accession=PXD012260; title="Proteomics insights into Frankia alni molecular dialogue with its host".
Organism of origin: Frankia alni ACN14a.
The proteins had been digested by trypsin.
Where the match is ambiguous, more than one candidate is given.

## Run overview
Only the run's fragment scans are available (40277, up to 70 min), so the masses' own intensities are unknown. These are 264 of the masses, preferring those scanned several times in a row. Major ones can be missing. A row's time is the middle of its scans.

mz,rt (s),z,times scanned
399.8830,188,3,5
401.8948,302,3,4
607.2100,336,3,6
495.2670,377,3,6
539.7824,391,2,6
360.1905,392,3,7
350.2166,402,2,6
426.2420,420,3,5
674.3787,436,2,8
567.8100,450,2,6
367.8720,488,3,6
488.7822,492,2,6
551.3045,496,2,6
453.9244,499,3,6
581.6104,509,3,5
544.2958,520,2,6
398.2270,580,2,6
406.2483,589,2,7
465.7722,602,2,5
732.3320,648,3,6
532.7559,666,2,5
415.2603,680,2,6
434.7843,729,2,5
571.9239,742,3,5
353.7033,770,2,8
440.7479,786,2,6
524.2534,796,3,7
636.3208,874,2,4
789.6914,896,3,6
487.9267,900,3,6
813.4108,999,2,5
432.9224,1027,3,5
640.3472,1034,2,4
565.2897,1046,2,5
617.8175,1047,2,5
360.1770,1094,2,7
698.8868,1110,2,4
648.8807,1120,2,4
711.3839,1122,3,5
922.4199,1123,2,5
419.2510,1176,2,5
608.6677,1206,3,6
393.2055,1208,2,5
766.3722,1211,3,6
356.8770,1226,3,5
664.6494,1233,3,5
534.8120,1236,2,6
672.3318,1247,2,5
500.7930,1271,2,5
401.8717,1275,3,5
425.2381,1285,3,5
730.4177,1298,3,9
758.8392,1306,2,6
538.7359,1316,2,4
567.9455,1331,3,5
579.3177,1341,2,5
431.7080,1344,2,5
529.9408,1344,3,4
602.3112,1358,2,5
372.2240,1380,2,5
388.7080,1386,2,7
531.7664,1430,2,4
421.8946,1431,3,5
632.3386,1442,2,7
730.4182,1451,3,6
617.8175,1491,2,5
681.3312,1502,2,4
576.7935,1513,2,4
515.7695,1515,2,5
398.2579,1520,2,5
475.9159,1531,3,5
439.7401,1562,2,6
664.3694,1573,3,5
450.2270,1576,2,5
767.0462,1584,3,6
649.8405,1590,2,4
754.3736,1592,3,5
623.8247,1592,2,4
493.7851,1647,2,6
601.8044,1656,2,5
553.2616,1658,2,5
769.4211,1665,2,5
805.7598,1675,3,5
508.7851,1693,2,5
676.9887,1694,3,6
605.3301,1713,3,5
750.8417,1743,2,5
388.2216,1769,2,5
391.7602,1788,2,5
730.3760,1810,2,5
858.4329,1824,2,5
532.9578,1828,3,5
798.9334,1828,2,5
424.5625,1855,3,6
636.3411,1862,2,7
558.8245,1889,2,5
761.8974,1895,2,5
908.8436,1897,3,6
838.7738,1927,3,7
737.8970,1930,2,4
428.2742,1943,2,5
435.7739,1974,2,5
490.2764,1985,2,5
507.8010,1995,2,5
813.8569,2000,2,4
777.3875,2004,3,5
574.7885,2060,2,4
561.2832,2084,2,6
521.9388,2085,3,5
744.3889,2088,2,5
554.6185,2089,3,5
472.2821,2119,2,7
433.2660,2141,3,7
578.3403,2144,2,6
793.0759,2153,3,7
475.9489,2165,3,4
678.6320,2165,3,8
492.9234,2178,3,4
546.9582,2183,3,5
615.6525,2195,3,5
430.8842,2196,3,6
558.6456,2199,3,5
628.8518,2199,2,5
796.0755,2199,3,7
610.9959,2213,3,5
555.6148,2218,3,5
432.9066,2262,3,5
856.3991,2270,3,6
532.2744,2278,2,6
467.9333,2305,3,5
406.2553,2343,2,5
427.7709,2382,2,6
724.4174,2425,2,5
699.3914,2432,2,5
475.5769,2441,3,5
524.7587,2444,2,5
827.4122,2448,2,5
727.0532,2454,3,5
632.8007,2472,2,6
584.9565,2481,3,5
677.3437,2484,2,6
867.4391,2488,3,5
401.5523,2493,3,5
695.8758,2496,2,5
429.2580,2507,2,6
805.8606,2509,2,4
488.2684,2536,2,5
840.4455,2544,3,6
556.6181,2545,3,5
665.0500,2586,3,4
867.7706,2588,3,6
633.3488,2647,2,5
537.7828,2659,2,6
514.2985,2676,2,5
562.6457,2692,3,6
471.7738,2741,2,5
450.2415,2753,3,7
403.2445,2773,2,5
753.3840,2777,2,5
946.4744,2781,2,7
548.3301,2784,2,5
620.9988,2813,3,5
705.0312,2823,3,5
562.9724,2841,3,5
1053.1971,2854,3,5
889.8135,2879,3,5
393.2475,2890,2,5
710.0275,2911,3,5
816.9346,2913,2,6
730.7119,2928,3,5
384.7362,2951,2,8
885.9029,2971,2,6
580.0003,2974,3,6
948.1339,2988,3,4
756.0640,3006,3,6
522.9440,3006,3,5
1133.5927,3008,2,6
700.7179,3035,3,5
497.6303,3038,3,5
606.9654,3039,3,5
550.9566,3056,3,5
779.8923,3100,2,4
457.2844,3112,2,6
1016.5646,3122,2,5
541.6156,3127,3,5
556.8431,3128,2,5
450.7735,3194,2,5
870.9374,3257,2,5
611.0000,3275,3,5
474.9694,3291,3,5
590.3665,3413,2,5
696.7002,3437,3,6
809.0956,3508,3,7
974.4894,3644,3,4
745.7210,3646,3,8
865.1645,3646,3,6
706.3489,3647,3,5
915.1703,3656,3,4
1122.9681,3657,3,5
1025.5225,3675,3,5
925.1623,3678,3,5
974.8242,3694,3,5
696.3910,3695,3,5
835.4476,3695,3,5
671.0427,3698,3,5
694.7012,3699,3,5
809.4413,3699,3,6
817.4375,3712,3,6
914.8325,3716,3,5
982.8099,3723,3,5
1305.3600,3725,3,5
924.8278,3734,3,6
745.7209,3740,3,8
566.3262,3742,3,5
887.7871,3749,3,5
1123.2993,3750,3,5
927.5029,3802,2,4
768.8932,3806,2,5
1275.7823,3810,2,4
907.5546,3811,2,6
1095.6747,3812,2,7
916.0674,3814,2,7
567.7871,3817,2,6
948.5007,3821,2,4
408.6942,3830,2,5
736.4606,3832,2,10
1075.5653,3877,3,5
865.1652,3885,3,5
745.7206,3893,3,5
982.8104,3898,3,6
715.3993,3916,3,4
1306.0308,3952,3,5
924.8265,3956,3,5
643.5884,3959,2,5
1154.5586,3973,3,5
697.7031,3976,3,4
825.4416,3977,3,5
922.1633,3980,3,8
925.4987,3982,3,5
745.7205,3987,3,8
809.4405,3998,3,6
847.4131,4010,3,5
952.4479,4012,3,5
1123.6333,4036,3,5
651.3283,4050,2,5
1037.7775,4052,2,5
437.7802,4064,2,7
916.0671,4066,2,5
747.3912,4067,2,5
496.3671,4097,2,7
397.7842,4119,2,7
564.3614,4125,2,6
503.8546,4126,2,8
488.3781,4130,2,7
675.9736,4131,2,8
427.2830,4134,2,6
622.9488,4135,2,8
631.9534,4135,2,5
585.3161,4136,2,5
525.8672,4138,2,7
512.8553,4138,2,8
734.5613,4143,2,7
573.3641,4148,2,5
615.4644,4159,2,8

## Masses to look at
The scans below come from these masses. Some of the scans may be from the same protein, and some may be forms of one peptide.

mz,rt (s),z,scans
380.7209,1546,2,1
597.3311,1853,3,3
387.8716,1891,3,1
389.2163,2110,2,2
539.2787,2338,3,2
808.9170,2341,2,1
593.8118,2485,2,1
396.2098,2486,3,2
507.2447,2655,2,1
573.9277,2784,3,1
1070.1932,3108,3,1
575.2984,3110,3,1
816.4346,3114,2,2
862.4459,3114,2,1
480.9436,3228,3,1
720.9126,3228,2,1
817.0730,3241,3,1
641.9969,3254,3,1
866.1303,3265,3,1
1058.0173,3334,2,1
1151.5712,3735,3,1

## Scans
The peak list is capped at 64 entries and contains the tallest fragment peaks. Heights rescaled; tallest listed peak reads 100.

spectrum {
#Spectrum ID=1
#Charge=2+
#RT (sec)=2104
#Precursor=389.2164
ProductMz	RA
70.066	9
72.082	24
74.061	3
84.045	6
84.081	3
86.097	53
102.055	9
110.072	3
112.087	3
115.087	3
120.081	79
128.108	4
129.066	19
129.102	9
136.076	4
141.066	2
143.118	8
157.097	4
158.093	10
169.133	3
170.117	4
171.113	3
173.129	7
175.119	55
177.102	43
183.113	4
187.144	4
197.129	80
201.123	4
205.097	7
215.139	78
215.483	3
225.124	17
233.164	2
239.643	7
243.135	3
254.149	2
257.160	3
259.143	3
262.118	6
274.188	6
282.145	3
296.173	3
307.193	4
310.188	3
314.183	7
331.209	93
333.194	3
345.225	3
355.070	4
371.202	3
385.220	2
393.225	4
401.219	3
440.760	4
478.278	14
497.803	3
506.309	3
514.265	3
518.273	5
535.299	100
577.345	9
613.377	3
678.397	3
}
Ranking:
1. EIGFGVR [near certain]
Source protein: SnoaL-like domain-containing protein (FRAAL3378, Q0RKD6)
Marked peaks:
mz,ion
175.119,y1
274.188,y2
331.209,y3
478.278,y4
239.643,y4(2+)
535.299,y5
243.135,b2
158.093,y1-17
257.160,y2-17
314.183,y3-17
518.273,y5-17
225.124,b2-18
282.145,b3-18
102.055,a1
215.139,a2
129.102,int GV-28
143.118,int IG-28
157.097,int GV
171.113,int IG
177.102,int GF-28
205.097,int GF
262.118,int GFG
72.082,imm(V)
84.045,imm(E-18)
86.097,imm(L/I)
112.087,imm(R-17)
120.081,imm(F)
Likely co-fragmented peptide: VTALFAR, charge 2, m/z 389.23; its peaks: b2 201.123, y3 393.225, y4 506.309, y5 577.345, y6 678.397

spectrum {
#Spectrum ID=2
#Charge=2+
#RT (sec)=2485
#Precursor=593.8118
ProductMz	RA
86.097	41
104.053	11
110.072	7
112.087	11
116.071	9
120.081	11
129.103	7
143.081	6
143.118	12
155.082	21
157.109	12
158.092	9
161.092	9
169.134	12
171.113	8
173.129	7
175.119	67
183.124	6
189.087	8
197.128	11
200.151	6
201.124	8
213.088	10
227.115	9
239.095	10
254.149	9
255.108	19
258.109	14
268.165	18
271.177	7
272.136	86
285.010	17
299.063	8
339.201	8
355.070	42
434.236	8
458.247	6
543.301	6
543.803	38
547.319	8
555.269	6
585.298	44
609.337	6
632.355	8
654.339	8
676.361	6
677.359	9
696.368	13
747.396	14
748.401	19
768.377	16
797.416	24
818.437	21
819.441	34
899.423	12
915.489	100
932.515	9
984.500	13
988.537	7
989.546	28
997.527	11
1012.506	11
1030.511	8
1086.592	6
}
Ranking:
1. RDPWVNMLR [near certain]
Source protein: methylmalonyl-CoA mutase (mutA, Q0RFZ7)
Marked peaks:
mz,ion
175.119,y1
632.355,y5
818.437,y6
915.489,y7
458.247,y7(2+)
1030.511,y8
272.136,b2
555.269,b4
654.339,b5
768.377,b6
899.423,b7
1012.506,b8
157.109,y1-18
158.092,y1-17
271.177,y2-17
255.108,b2-17
585.298,precursor-17(2+)
213.088,int DP
86.097,imm(L/I)
104.053,imm(M)
112.087,imm(R-17)

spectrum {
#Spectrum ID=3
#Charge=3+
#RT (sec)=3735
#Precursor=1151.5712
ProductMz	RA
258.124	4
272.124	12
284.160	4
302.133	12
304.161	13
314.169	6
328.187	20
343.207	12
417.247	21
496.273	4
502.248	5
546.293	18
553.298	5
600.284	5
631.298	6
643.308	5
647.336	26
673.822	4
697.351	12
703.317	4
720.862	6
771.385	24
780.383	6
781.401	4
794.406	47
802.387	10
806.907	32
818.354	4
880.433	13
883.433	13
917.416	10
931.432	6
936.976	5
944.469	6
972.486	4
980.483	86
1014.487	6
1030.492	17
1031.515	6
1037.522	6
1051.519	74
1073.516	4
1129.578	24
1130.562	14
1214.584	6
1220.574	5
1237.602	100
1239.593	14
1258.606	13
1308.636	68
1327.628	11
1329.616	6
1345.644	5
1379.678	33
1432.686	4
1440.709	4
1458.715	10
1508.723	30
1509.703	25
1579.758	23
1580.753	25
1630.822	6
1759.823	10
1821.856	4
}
Ranking:
1. VIDPAGGSWFVESLTAELAEAAWAWFTEIER selected as M+1 [near certain]
Source protein: methylmalonyl-CoA mutase (mutA, Q0RFZ7)
Marked peaks:
mz,ion
304.161,y2
417.247,y3
546.293,y4
647.336,y5
794.406,y6
980.483,y7
1051.519,y8
1237.602,y9
1308.636,y10
1379.678,y11
1508.723,y12
1579.758,y13
328.187,b3
496.273,b5
553.298,b6
697.351,b8
883.433,b9
1030.492,b10
1129.578,b11
1258.606,b12
1345.644,b13
1458.715,b14
1630.822,b16
1220.574,y9-17
1327.628,b13-18
1440.709,b14-18
258.124,int AW
272.124,int AEA
302.133,int TAE
314.169,int AEL
1580.753,y13 iso1

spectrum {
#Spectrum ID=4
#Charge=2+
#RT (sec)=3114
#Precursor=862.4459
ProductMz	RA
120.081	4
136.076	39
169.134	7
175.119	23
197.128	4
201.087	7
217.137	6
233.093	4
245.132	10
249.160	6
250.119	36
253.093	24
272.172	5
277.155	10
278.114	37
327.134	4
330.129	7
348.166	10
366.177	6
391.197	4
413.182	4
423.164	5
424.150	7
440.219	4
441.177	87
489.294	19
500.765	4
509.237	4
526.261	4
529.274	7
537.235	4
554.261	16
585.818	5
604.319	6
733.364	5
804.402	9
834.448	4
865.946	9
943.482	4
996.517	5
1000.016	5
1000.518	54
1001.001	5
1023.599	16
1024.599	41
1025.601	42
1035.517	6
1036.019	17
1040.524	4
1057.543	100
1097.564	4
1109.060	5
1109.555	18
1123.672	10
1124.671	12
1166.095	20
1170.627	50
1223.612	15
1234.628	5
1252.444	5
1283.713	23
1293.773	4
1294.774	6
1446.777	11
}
Ranking:
1. NYYLLGPVAEDWKR [near certain]
Source protein: SnoaL-like domain-containing protein (FRAAL3378, Q0RKD6)
Marked peaks:
mz,ion
175.119,y1
489.294,y3
604.319,y4
733.364,y5
804.402,y6
1000.518,y8
500.765,y8(2+)
1057.543,y9
529.274,y9(2+)
1170.627,y10
585.818,y10(2+)
1283.713,y11
1446.777,y12
278.114,b2
441.177,b3
554.261,b4
1040.524,y9-17
423.164,b3-18
424.150,b3-17
537.235,b4-17
250.119,a2
413.182,a3
169.134,int PV-28
197.128,int PV
201.087,int AE
249.160,int YL-28
277.155,int YL
327.134,int YY
440.219,int YYL
136.076,imm(Y)

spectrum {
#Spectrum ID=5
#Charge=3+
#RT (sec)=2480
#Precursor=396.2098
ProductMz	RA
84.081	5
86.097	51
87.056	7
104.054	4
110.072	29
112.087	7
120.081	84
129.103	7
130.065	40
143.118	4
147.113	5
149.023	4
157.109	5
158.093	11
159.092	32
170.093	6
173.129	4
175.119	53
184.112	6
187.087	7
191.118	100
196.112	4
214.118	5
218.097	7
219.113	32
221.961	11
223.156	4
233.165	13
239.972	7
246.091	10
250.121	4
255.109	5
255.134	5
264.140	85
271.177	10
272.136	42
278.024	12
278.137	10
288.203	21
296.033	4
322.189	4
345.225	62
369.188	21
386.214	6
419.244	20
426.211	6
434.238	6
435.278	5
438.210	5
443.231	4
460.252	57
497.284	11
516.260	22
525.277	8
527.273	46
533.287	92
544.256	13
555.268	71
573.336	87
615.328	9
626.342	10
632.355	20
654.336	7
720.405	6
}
The same neutral mass as scan 2, in a different charge state and at about the same time. Recurring here: that scan's b2, b4, b5, y1 and y5.
Ranking:
1. RDPWVNMLR [near certain]
Source protein: methylmalonyl-CoA mutase (mutA, Q0RFZ7)
Marked peaks:
mz,ion
175.119,y1
288.203,y2
419.244,y3
533.287,y4
632.355,y5
272.136,b2
369.188,b3
555.268,b4
278.137,b4(2+)
654.336,b5
157.109,y1-18
158.093,y1-17
271.177,y2-17
516.260,y4-17
615.328,y5-17
255.109,b2-17
527.273,a4
626.342,a5
86.097,imm(L/I)
87.056,imm(N)
104.054,imm(M)
112.087,imm(R-17)
159.092,imm(W)

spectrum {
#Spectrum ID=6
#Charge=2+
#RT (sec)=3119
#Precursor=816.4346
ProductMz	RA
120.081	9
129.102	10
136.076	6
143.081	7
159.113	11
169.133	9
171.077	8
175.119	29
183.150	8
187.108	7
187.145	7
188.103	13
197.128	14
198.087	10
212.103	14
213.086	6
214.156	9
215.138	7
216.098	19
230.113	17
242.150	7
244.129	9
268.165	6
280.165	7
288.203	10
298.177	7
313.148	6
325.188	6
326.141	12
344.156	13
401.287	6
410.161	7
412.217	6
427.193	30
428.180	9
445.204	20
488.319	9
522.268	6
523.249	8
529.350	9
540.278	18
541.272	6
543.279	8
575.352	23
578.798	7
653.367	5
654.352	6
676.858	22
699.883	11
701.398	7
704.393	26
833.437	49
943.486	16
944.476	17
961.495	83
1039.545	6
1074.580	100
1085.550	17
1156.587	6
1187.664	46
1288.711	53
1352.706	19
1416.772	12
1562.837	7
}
Ranking:
1. NTQTLLQEESSLIR [near certain]
Source protein: methylmalonyl-CoA mutase (mutA, Q0RFZ7)
Marked peaks:
mz,ion
175.119,y1
288.203,y2
401.287,y3
488.319,y4
575.352,y5
704.393,y6
833.437,y7
961.495,y8
1074.580,y9
1187.664,y10
1288.711,y11
1416.772,y12
216.098,b2
344.156,b3
445.204,b4
943.486,y8-18
944.476,y8-17
699.883,y12-18(2+)
198.087,b2-18
427.193,b4-18
428.180,b4-17
540.278,b5-18
653.367,b6-18
654.352,b6-17
188.103,a2
187.145,int TL-28
197.128,int TL-18
212.103,int TQ-18
214.156,int LQ-28
215.138,int TL
230.113,int TQ
242.150,int LQ

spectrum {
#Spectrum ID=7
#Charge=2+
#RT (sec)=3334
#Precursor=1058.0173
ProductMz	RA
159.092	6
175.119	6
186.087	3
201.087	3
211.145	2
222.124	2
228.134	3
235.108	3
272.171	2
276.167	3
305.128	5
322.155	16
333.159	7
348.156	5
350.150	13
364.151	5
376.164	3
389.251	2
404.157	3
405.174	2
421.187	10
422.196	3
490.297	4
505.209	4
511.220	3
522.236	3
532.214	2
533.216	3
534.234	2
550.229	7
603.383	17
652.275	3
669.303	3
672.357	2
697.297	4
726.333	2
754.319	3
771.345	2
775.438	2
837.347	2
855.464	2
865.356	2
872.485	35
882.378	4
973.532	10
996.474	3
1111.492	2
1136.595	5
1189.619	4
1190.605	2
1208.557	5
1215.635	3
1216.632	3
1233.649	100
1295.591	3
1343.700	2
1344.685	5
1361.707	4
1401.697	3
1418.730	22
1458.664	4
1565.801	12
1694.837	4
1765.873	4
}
Ranking:
1. WYAEFGQPYTPGDITLTR [near certain]
Source protein: SnoaL-like domain-containing protein (FRAAL3378, Q0RKD6)
Marked peaks:
mz,ion
175.119,y1
276.167,y2
389.251,y3
490.297,y4
603.383,y5
775.438,y7
872.485,y8
973.532,y9
1136.595,y10
1233.649,y11
1361.707,y12
1418.730,y13
1565.801,y14
1694.837,y15
1765.873,y16
350.150,b2
421.187,b3
550.229,b4
697.297,b5
754.319,b6
882.378,b7
855.464,y8-17
1215.635,y11-18
1216.632,y11-17
1343.700,y12-18
1344.685,y12-17
672.357,y12-18(2+)
1401.697,y13-17
532.214,b4-18
865.356,b7-17
322.155,a2
522.236,a4
669.303,a5
186.087,int GQ
201.087,int AE
235.108,int YA
333.159,int FGQ
348.156,int AEF
364.151,int YAE
405.174,int AEFG
511.220,int YAEF
159.092,imm(W)

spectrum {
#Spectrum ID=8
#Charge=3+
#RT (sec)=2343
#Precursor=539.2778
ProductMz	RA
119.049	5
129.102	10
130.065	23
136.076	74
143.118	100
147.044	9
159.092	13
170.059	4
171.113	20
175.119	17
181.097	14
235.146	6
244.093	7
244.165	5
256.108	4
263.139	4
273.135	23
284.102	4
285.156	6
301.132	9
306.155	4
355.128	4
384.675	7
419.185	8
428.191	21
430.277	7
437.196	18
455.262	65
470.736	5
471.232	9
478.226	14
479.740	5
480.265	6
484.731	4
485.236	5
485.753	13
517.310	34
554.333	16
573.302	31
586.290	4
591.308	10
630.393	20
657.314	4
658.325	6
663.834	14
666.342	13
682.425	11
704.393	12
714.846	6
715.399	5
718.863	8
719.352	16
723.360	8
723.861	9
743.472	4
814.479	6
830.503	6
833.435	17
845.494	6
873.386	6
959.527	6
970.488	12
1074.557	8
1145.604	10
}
Ranking:
1. GINWADNYKVPGGPK [near certain]
Source protein: SnoaL-like domain-containing protein (FRAAL3378, Q0RKD6)
Marked peaks:
mz,ion
244.165,y2
455.262,y5
554.333,y6
682.425,y7
845.494,y8
959.527,y9
480.265,y9(2+)
1074.557,y10
1145.604,y11
573.302,y11(2+)
666.342,y12(2+)
723.360,y13(2+)
171.113,b2
285.156,b3
471.232,b4
658.325,b12(2+)
129.102,y1-18
714.846,y13-17(2+)
143.118,a2
273.135,int NW-28
301.132,int NW
136.076,imm(Y)
159.092,imm(W)
723.861,y13(2+) iso1
Likely co-fragmented peptide: ESFRHESILSALAR, charge 3, m/z 539.29; its peaks: y1 175.119, y4 430.277, y5 517.310, y6 630.393, b5 657.314, y7 743.472, b7 873.386

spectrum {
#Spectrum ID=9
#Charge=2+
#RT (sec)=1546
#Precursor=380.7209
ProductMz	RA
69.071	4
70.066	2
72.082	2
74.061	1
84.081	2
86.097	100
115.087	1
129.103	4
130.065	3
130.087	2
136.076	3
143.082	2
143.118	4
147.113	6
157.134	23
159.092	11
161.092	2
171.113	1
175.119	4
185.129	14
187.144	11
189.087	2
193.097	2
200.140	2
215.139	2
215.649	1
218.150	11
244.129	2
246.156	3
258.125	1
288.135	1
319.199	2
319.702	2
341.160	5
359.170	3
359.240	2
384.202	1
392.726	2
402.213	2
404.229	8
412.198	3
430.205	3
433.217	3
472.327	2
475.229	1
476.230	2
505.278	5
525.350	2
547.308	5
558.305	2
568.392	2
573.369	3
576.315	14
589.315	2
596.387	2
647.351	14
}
Ranking:
1. IAATWAK [near certain]
Source protein: methylmalonyl-CoA mutase (mutA, Q0RFZ7)
Marked peaks:
mz,ion
147.113,y1
218.150,y2
404.229,y3
505.278,y4
576.315,y5
647.351,y6
185.129,b2
129.103,y1-18
130.087,y1-17
200.140,y2-18
558.305,y5-18
157.134,a2
115.087,int AA-28
143.082,int AA
244.129,int AAT
258.125,int WA
288.135,int TW
341.160,int ATW-18
359.170,int ATW
430.205,int AATW
74.061,imm(T)
84.081,imm(K-17)
86.097,imm(L/I)
159.092,imm(W)

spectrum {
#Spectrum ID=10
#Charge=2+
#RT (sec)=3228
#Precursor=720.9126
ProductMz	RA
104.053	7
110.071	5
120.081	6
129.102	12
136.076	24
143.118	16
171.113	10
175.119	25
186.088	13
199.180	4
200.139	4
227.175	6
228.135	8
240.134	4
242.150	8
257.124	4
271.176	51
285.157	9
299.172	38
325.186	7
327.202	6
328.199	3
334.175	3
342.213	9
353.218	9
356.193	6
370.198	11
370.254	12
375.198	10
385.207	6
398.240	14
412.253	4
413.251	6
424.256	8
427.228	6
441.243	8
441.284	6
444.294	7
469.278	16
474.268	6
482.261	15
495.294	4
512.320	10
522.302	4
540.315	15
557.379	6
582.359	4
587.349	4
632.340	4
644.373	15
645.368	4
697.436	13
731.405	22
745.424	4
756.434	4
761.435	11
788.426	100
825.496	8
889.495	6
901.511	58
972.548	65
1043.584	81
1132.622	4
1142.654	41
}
Ranking:
1. AGGIVAALGSGLVAER [near certain]
Source protein: methylmalonyl-CoA mutase (mutA, Q0RFZ7)
Marked peaks:
mz,ion
175.119,y1
375.198,y3
474.268,y4
587.349,y5
644.373,y6
731.405,y7
788.426,y8
901.511,y9
972.548,y10
1043.584,y11
1142.654,y12
186.088,b3
299.172,b4
398.240,b5
469.278,b6
540.315,b7
271.176,a4
441.284,a6
512.320,a7
143.118,int GI-28
171.113,int GI
228.135,int GGI
242.150,int VAA
327.202,int GGIV

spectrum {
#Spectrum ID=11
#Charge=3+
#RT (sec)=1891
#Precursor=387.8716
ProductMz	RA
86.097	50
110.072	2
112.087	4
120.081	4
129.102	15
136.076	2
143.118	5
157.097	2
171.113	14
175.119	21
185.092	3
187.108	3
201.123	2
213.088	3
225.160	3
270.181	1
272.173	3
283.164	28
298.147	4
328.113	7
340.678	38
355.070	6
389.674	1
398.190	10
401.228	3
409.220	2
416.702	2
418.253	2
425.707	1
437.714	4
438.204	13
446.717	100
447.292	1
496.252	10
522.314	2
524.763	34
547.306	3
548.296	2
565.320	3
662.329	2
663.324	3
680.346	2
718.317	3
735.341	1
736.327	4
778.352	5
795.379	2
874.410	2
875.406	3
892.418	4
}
Ranking:
1. LGVPDDFSRR [near certain]
Source protein: methylmalonyl-CoA mutase (mutA, Q0RFZ7)
Marked peaks:
mz,ion
175.119,y1
418.253,y3
565.320,y4
283.164,y4(2+)
680.346,y5
340.678,y5(2+)
795.379,y6
398.190,y6(2+)
446.717,y7(2+)
298.147,y7(3+)
496.252,y8(2+)
524.763,y9(2+)
171.113,b2
270.181,b3
401.228,y3-17
547.306,y4-18
548.296,y4-17
663.324,y5-17
778.352,y6-17
389.674,y6-17(2+)
874.410,y7-18
875.406,y7-17
437.714,y7-18(2+)
438.204,y7-17(2+)
143.118,a2
129.102,int GV-28
157.097,int GV
185.092,int PD-28
213.088,int PD
328.113,int PDD
718.317,int PDDFSR
86.097,imm(L/I)
112.087,imm(R-17)
120.081,imm(F)

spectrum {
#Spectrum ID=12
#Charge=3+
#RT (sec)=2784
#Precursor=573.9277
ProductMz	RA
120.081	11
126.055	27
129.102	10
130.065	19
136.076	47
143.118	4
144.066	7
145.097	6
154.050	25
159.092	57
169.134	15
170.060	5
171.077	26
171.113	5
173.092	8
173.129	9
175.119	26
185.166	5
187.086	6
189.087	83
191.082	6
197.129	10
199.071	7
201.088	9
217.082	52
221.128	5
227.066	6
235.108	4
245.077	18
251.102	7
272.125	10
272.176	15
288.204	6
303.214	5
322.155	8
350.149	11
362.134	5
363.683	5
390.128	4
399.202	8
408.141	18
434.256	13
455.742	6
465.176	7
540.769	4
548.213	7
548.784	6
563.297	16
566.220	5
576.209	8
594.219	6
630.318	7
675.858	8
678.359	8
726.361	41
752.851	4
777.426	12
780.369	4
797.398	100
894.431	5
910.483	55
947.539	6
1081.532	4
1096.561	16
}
Ranking:
1. SEEDYWIAYEMKR [near certain]
Source protein: SnoaL-like domain-containing protein (FRAAL3378, Q0RKD6)
Marked peaks:
mz,ion
175.119,y1
303.214,y2
434.256,y3
563.297,y4
726.361,y5
363.683,y5(2+)
797.398,y6
399.202,y6(2+)
910.483,y7
455.742,y7(2+)
1096.561,y8
548.784,y8(2+)
630.318,y9(2+)
217.082,b2
780.369,y6-17
199.071,b2-18
189.087,a2
227.066,int ED-18
235.108,int AY
245.077,int ED
322.155,int YW-28
350.149,int YW
390.128,int EDY-18
408.141,int EDY
465.176,int DYW
594.219,int EDYW
136.076,imm(Y)
159.092,imm(W)

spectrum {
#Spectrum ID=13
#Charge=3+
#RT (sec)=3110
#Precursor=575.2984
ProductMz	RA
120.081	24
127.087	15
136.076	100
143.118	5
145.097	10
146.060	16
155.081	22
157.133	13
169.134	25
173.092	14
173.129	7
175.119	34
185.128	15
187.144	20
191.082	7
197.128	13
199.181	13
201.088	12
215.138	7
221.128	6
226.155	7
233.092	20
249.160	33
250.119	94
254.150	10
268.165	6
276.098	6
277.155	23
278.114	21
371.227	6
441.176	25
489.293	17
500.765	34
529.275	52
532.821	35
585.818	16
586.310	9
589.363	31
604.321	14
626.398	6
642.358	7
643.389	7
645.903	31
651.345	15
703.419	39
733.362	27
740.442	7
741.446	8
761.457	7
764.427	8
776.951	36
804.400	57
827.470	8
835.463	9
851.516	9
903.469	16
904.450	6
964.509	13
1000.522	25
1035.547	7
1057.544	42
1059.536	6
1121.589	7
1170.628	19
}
Same neutral mass as scan 4, in a different charge state and at about the same time. The peaks in common include scan 4's y5, y6, y8, y8(2+), y9, y9(2+), y10 and y10(2+).
Ranking:
1. NYYLLGPVAEDWKR [near certain]
Source protein: SnoaL-like domain-containing protein (FRAAL3378, Q0RKD6)
Marked peaks:
mz,ion
175.119,y1
489.293,y3
604.321,y4
733.362,y5
804.400,y6
903.469,y7
1000.522,y8
500.765,y8(2+)
1057.544,y9
529.275,y9(2+)
1170.628,y10
585.818,y10(2+)
642.358,y11(2+)
278.114,b2
441.176,b3
586.310,y4-18
250.119,a2
127.087,int GP-28
155.081,int GP
169.134,int PV-28
173.092,int AE-28
197.128,int PV
201.088,int AE
249.160,int YL-28
254.150,int GPV
268.165,int LGP
277.155,int YL
136.076,imm(Y)

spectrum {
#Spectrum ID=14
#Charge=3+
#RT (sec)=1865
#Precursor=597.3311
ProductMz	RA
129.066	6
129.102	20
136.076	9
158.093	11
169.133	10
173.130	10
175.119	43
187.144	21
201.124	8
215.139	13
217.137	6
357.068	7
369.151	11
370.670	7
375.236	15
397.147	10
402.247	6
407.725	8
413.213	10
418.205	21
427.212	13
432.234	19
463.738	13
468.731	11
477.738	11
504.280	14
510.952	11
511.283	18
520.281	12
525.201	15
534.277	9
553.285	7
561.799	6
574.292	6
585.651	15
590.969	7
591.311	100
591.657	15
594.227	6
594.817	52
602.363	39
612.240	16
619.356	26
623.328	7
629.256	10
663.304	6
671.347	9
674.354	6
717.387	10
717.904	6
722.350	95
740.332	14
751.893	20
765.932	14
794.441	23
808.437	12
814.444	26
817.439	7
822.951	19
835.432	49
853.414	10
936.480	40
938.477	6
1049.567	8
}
Ranking: not identified

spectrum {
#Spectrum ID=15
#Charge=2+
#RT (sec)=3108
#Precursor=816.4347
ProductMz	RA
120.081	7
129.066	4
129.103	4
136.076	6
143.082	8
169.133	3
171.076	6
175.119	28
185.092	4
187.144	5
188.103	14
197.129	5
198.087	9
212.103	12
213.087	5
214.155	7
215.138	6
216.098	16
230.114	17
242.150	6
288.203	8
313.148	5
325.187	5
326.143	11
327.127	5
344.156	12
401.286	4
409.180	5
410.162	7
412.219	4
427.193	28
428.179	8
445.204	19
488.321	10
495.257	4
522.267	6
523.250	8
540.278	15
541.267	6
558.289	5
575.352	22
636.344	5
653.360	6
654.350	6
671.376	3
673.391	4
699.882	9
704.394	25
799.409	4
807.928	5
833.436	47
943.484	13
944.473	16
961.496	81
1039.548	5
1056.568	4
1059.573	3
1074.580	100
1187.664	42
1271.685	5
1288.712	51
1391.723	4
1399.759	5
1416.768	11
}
Same precursor as scan 6 and at about the same time. Recurring here: scan 6's y5, y6, y7, y8, y9, y10, y11 and y12.
Ranking:
1. NTQTLLQEESSLIR [near certain]
Source protein: methylmalonyl-CoA mutase (mutA, Q0RFZ7)
Marked peaks:
mz,ion
175.119,y1
288.203,y2
401.286,y3
488.321,y4
575.352,y5
704.394,y6
833.436,y7
961.496,y8
1074.580,y9
1187.664,y10
1288.712,y11
1416.768,y12
216.098,b2
344.156,b3
445.204,b4
558.289,b5
671.376,b6
943.484,y8-18
944.473,y8-17
1056.568,y9-18
1271.685,y11-17
636.344,y11-17(2+)
699.882,y12-18(2+)
198.087,b2-18
326.143,b3-18
327.127,b3-17
427.193,b4-18
428.179,b4-17
540.278,b5-18
541.267,b5-17
653.360,b6-18
654.350,b6-17
188.103,a2
807.928,precursor-17(2+)
187.144,int TL-28
197.129,int TL-18
212.103,int TQ-18
214.155,int LQ-28
215.138,int TL
230.114,int TQ
242.150,int LQ

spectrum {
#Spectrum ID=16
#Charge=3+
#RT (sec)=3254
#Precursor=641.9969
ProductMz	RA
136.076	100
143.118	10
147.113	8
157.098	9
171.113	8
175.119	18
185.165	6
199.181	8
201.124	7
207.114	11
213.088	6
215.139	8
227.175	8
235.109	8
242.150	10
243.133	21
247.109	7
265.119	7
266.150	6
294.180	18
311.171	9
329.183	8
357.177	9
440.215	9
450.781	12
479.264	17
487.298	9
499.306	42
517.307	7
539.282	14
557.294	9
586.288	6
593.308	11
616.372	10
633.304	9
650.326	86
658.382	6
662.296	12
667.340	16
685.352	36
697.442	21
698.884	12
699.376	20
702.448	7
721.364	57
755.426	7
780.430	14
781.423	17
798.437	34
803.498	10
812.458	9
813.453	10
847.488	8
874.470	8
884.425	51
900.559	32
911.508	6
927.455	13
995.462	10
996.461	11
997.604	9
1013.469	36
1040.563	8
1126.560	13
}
Ranking:
1. VGAESIQILEYAGNGQFK [near certain]
Source protein: SnoaL-like domain-containing protein (FRAAL3378, Q0RKD6)
Marked peaks:
mz,ion
147.113,y1
294.180,y2
479.264,y4
593.308,y5
650.326,y6
721.364,y7
884.425,y8
1013.469,y9
1126.560,y10
157.098,b2
357.177,b4
557.294,b6
685.352,b7
798.437,b8
1040.563,b10
633.304,y6-17
995.462,y9-18
539.282,b6-18
667.340,b7-18
780.430,b8-18
329.183,a4
199.181,int IL-28
201.124,int SI
207.114,int YA-28
215.139,int LE-28
227.175,int IL
235.109,int YA
242.150,int IQ
243.133,int LE
136.076,imm(Y)
996.461,y9-18 iso1

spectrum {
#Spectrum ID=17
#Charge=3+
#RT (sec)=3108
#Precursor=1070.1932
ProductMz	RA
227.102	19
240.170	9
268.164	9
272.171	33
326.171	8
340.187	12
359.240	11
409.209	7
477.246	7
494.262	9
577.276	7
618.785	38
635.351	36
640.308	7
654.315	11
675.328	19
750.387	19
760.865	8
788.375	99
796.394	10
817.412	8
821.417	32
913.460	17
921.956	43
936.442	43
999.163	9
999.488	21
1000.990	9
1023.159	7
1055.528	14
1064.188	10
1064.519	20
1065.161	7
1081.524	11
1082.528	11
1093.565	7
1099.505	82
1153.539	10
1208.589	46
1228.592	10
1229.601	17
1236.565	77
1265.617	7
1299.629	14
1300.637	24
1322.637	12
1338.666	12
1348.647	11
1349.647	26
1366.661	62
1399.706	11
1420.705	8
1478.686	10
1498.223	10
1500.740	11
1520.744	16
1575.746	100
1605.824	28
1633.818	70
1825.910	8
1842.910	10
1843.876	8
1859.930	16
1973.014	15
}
Ranking:
1. AAAPAEERPTVDGTPGLPEIHYDADFEALR [near certain]
Source protein: methylmalonyl-CoA mutase (mutA, Q0RFZ7)
Marked peaks:
mz,ion
359.240,y3
635.351,y5
821.417,y7
936.442,y8
1099.505,y9
1236.565,y10
618.785,y10(2+)
1349.647,y11
675.328,y11(2+)
1478.686,y12
1575.746,y13
788.375,y13(2+)
1842.910,y16
921.956,y16(2+)
1000.990,y18(2+)
1498.223,y27(2+)
796.394,b8
1093.565,b11
1208.589,b12
1265.617,b13
1366.661,b14
1520.744,b16
760.865,b16(2+)
1633.818,b17
817.412,b17(2+)
1973.014,b20
1055.528,b21(2+)
1348.647,b14-18
1338.666,a14
1605.824,a17
1064.188,precursor-18(3+)
1064.519,precursor-17(3+)
227.102,int PE
268.164,int PGL
340.187,int LPE
477.246,int PEIH
494.262,int PGLPE
640.308,int PEIHY

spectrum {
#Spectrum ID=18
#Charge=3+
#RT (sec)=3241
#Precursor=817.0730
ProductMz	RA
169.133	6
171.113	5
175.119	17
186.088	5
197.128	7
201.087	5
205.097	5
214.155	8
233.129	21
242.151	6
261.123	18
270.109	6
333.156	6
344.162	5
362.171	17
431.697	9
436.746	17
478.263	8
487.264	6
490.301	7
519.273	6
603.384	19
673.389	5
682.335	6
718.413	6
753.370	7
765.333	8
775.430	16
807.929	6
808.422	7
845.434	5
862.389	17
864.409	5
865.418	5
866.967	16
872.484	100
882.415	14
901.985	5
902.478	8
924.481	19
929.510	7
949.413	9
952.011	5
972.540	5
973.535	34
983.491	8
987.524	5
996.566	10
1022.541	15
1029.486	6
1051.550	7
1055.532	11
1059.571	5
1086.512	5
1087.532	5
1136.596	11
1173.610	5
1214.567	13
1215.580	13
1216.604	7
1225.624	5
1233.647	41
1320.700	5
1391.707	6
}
Ranking:
1. FGKWYAEFGQPYTPGDITLTR selected as M+2 [near certain]
Source protein: SnoaL-like domain-containing protein (FRAAL3378, Q0RKD6)
Marked peaks:
mz,ion
175.119,y1
490.301,y4
603.384,y5
718.413,y6
775.430,y7
872.484,y8
436.746,y8(2+)
973.535,y9
487.264,y9(2+)
1136.596,y10
1233.647,y11
205.097,b2
519.273,b4
682.335,b5
753.370,b6
882.415,b7
1029.486,b8
1086.512,b9
1214.567,b10
865.418,b15(2+)
478.263,y9-18(2+)
333.156,b5-17(2+)
864.409,b7-18
186.088,int GQ
201.087,int AE
233.129,int PY-28
261.123,int PY
270.109,int PGD
344.162,int PYT-18
362.171,int PYT
1215.580,b10 iso1

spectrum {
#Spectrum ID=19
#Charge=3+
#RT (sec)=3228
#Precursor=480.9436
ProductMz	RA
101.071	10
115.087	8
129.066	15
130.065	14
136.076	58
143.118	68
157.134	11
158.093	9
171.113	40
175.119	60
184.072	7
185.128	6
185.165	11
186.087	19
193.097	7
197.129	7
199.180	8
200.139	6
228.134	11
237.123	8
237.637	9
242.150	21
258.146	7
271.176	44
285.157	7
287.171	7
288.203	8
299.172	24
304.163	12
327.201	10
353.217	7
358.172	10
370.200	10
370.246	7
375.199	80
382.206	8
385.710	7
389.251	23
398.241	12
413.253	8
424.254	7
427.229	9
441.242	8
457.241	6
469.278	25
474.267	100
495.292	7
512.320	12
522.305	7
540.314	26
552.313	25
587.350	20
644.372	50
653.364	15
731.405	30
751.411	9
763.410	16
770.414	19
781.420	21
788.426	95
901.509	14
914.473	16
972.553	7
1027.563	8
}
Same neutral mass as scan 10, at another charge and at about the same time. Shared peaks include scan 10's y3, y4, y5, y6, y7, y8, y9 and y10.
Ranking:
1. AGGIVAALGSGLVAER [near certain]
Source protein: methylmalonyl-CoA mutase (mutA, Q0RFZ7)
Marked peaks:
mz,ion
175.119,y1
304.163,y2
375.199,y3
474.267,y4
237.637,y4(2+)
587.350,y5
644.372,y6
731.405,y7
788.426,y8
901.509,y9
972.553,y10
129.066,b2
186.087,b3
299.172,b4
398.241,b5
469.278,b6
540.314,b7
358.172,y3-17
457.241,y4-17
770.414,y8-18
385.710,y8-18(2+)
101.071,a2
158.093,a3
271.176,a4
370.246,a5
512.320,a7
143.118,int GI-28
157.134,int AL-28
171.113,int GI
185.128,int AL
228.134,int GGI
242.150,int VAA
258.146,int LGS
327.201,int GGIV

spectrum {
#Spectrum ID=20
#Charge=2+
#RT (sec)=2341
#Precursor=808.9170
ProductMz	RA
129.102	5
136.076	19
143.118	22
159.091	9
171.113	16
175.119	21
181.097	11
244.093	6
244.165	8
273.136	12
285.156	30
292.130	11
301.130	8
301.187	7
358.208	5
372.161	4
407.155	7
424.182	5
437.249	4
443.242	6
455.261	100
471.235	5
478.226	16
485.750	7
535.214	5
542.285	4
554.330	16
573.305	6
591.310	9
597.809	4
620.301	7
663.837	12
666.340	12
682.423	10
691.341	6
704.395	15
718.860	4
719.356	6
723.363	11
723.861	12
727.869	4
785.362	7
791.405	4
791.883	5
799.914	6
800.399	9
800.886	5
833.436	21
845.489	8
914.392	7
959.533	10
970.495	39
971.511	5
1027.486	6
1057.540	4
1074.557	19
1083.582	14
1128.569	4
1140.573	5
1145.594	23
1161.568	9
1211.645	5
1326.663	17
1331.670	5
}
Ranking:
1. GINWADNYKVPGGPK selected as M+1 [near certain]
Source protein: SnoaL-like domain-containing protein (FRAAL3378, Q0RKD6)
Marked peaks:
mz,ion
244.165,y2
301.187,y3
358.208,y4
455.261,y5
554.330,y6
682.423,y7
845.489,y8
959.533,y9
1074.557,y10
1145.594,y11
573.305,y11(2+)
1331.670,y12
666.340,y12(2+)
723.363,y13(2+)
171.113,b2
285.156,b3
471.235,b4
1161.568,b10
129.102,y1-18
1057.540,y10-17
1128.569,y11-17
143.118,a2
443.242,a4
273.136,int NW-28
301.130,int NW
136.076,imm(Y)
159.091,imm(W)
723.861,y13(2+) iso1

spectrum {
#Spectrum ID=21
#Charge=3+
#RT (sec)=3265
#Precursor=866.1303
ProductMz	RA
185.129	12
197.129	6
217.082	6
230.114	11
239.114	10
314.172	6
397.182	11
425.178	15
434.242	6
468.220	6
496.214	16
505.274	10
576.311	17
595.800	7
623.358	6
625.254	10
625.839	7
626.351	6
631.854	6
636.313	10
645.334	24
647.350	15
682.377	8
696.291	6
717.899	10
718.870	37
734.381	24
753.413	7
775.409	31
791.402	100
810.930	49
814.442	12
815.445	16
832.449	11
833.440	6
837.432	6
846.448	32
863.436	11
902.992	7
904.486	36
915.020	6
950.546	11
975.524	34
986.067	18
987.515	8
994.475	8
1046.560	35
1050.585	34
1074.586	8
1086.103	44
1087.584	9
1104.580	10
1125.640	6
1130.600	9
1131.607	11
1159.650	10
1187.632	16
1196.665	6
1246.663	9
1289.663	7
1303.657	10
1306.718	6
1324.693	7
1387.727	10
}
Ranking:
1. ADTHAEAAARPVVFLAALGSAAASTAR selected as M+1 [near certain]
Source protein: methylmalonyl-CoA mutase (mutA, Q0RFZ7)
Marked peaks:
mz,ion
434.242,y4
505.274,y5
576.311,y6
647.350,y7
734.381,y8
791.402,y9
904.486,y10
975.524,y11
1046.560,y12
1159.650,y13
1306.718,y14
915.020,y19(2+)
950.546,y20(2+)
986.067,y21(2+)
1050.585,y22(2+)
1086.103,y23(2+)
425.178,b4
496.214,b5
625.254,b6
696.291,b7
994.475,b10
595.800,b12(2+)
1289.663,b13
645.334,b13(2+)
718.870,b14(2+)
775.409,b15(2+)
810.930,b16(2+)
846.448,b17(2+)
902.992,b18(2+)
397.182,a4
468.220,a5
185.129,int LA
197.129,int PV
217.082,int DT
230.114,int SAA
239.114,int TH

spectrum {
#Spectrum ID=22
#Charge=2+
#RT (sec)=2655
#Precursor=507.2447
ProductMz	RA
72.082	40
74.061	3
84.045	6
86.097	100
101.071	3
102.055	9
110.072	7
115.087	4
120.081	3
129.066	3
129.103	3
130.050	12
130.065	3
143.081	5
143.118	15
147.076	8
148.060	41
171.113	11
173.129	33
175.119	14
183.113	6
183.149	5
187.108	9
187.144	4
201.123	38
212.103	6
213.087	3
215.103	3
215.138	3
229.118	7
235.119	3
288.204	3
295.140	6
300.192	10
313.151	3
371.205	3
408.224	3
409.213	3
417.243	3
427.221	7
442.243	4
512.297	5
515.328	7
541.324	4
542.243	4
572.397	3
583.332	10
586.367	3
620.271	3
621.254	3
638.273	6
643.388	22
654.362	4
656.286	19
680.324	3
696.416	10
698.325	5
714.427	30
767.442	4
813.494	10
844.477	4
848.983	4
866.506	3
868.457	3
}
Ranking:
1. NPTIDDPIE [very likely]
Source protein: SnoaL-like domain-containing protein (FRAAL3378, Q0RKD6)
Marked peaks:
mz,ion
148.060,y1
212.103,b2
313.151,b3
656.286,b6
130.050,y1-18
295.140,b3-18
408.224,b4-18
409.213,b4-17
638.273,b6-18
427.221,int PTID
542.243,int PTIDD
74.061,imm(T)
84.045,imm(E-18)
86.097,imm(L/I)
102.055,imm(E)
Likely co-fragmented peptide: SLVAGAGGLLR, charge 2, m/z 507.31; its peaks: y1 175.119, b2 201.123, y2 288.204, b3 300.192, y5 515.328, y6 586.367, y7 643.388, y8 714.427, y9 813.494

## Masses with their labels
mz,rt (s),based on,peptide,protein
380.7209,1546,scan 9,IAATWAK,mutA
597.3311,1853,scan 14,unlabelled,-
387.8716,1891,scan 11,LGVPDDFSRR,mutA
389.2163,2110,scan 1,EIGFGVR,SnoaL-like domain-containing protein (Q0RKD6)
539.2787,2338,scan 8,GINWADNYKVPGGPK,SnoaL-like domain-containing protein (Q0RKD6)
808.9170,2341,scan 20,GINWADNYKVPGGPK selected as M+1,SnoaL-like domain-containing protein (Q0RKD6)
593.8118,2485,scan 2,RDPWVNMLR,mutA
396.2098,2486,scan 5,RDPWVNMLR,mutA
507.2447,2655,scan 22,NPTIDDPIE,SnoaL-like domain-containing protein (Q0RKD6)
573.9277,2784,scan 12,SEEDYWIAYEMKR,SnoaL-like domain-containing protein (Q0RKD6)
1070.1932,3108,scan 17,AAAPAEERPTVDGTPGLPEIHYDADFEALR,mutA
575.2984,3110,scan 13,NYYLLGPVAEDWKR,SnoaL-like domain-containing protein (Q0RKD6)
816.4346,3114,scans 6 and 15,NTQTLLQEESSLIR,mutA
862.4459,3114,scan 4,NYYLLGPVAEDWKR,SnoaL-like domain-containing protein (Q0RKD6)
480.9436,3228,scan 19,AGGIVAALGSGLVAER,mutA
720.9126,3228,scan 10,AGGIVAALGSGLVAER,mutA
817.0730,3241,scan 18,FGKWYAEFGQPYTPGDITLTR selected as M+2,SnoaL-like domain-containing protein (Q0RKD6)
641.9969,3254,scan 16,VGAESIQILEYAGNGQFK,SnoaL-like domain-containing protein (Q0RKD6)
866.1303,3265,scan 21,ADTHAEAAARPVVFLAALGSAAASTAR selected as M+1,mutA
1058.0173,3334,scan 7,WYAEFGQPYTPGDITLTR,SnoaL-like domain-containing protein (Q0RKD6)
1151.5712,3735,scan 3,VIDPAGGSWFVESLTAELAEAAWAWFTEIER selected as M+1,mutA

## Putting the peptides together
- Scans 1, 4, 7, 8, 12, 13, 16, 18, 20 and 22: 8 peptides of SnoaL-like domain-containing protein (FRAAL3378, Q0RKD6). These scans cover residues 14-27, 85-151 and 187-202 of its 202 residues.
- Scans 2, 3, 5, 6, 9, 10, 11, 15, 17, 19 and 21: 8 peptides of methylmalonyl-CoA mutase (mutA, Q0RFZ7). These scans cover residues 326-334, 359-368, 372-439, 468-497 and 500-526 of its 635 residues.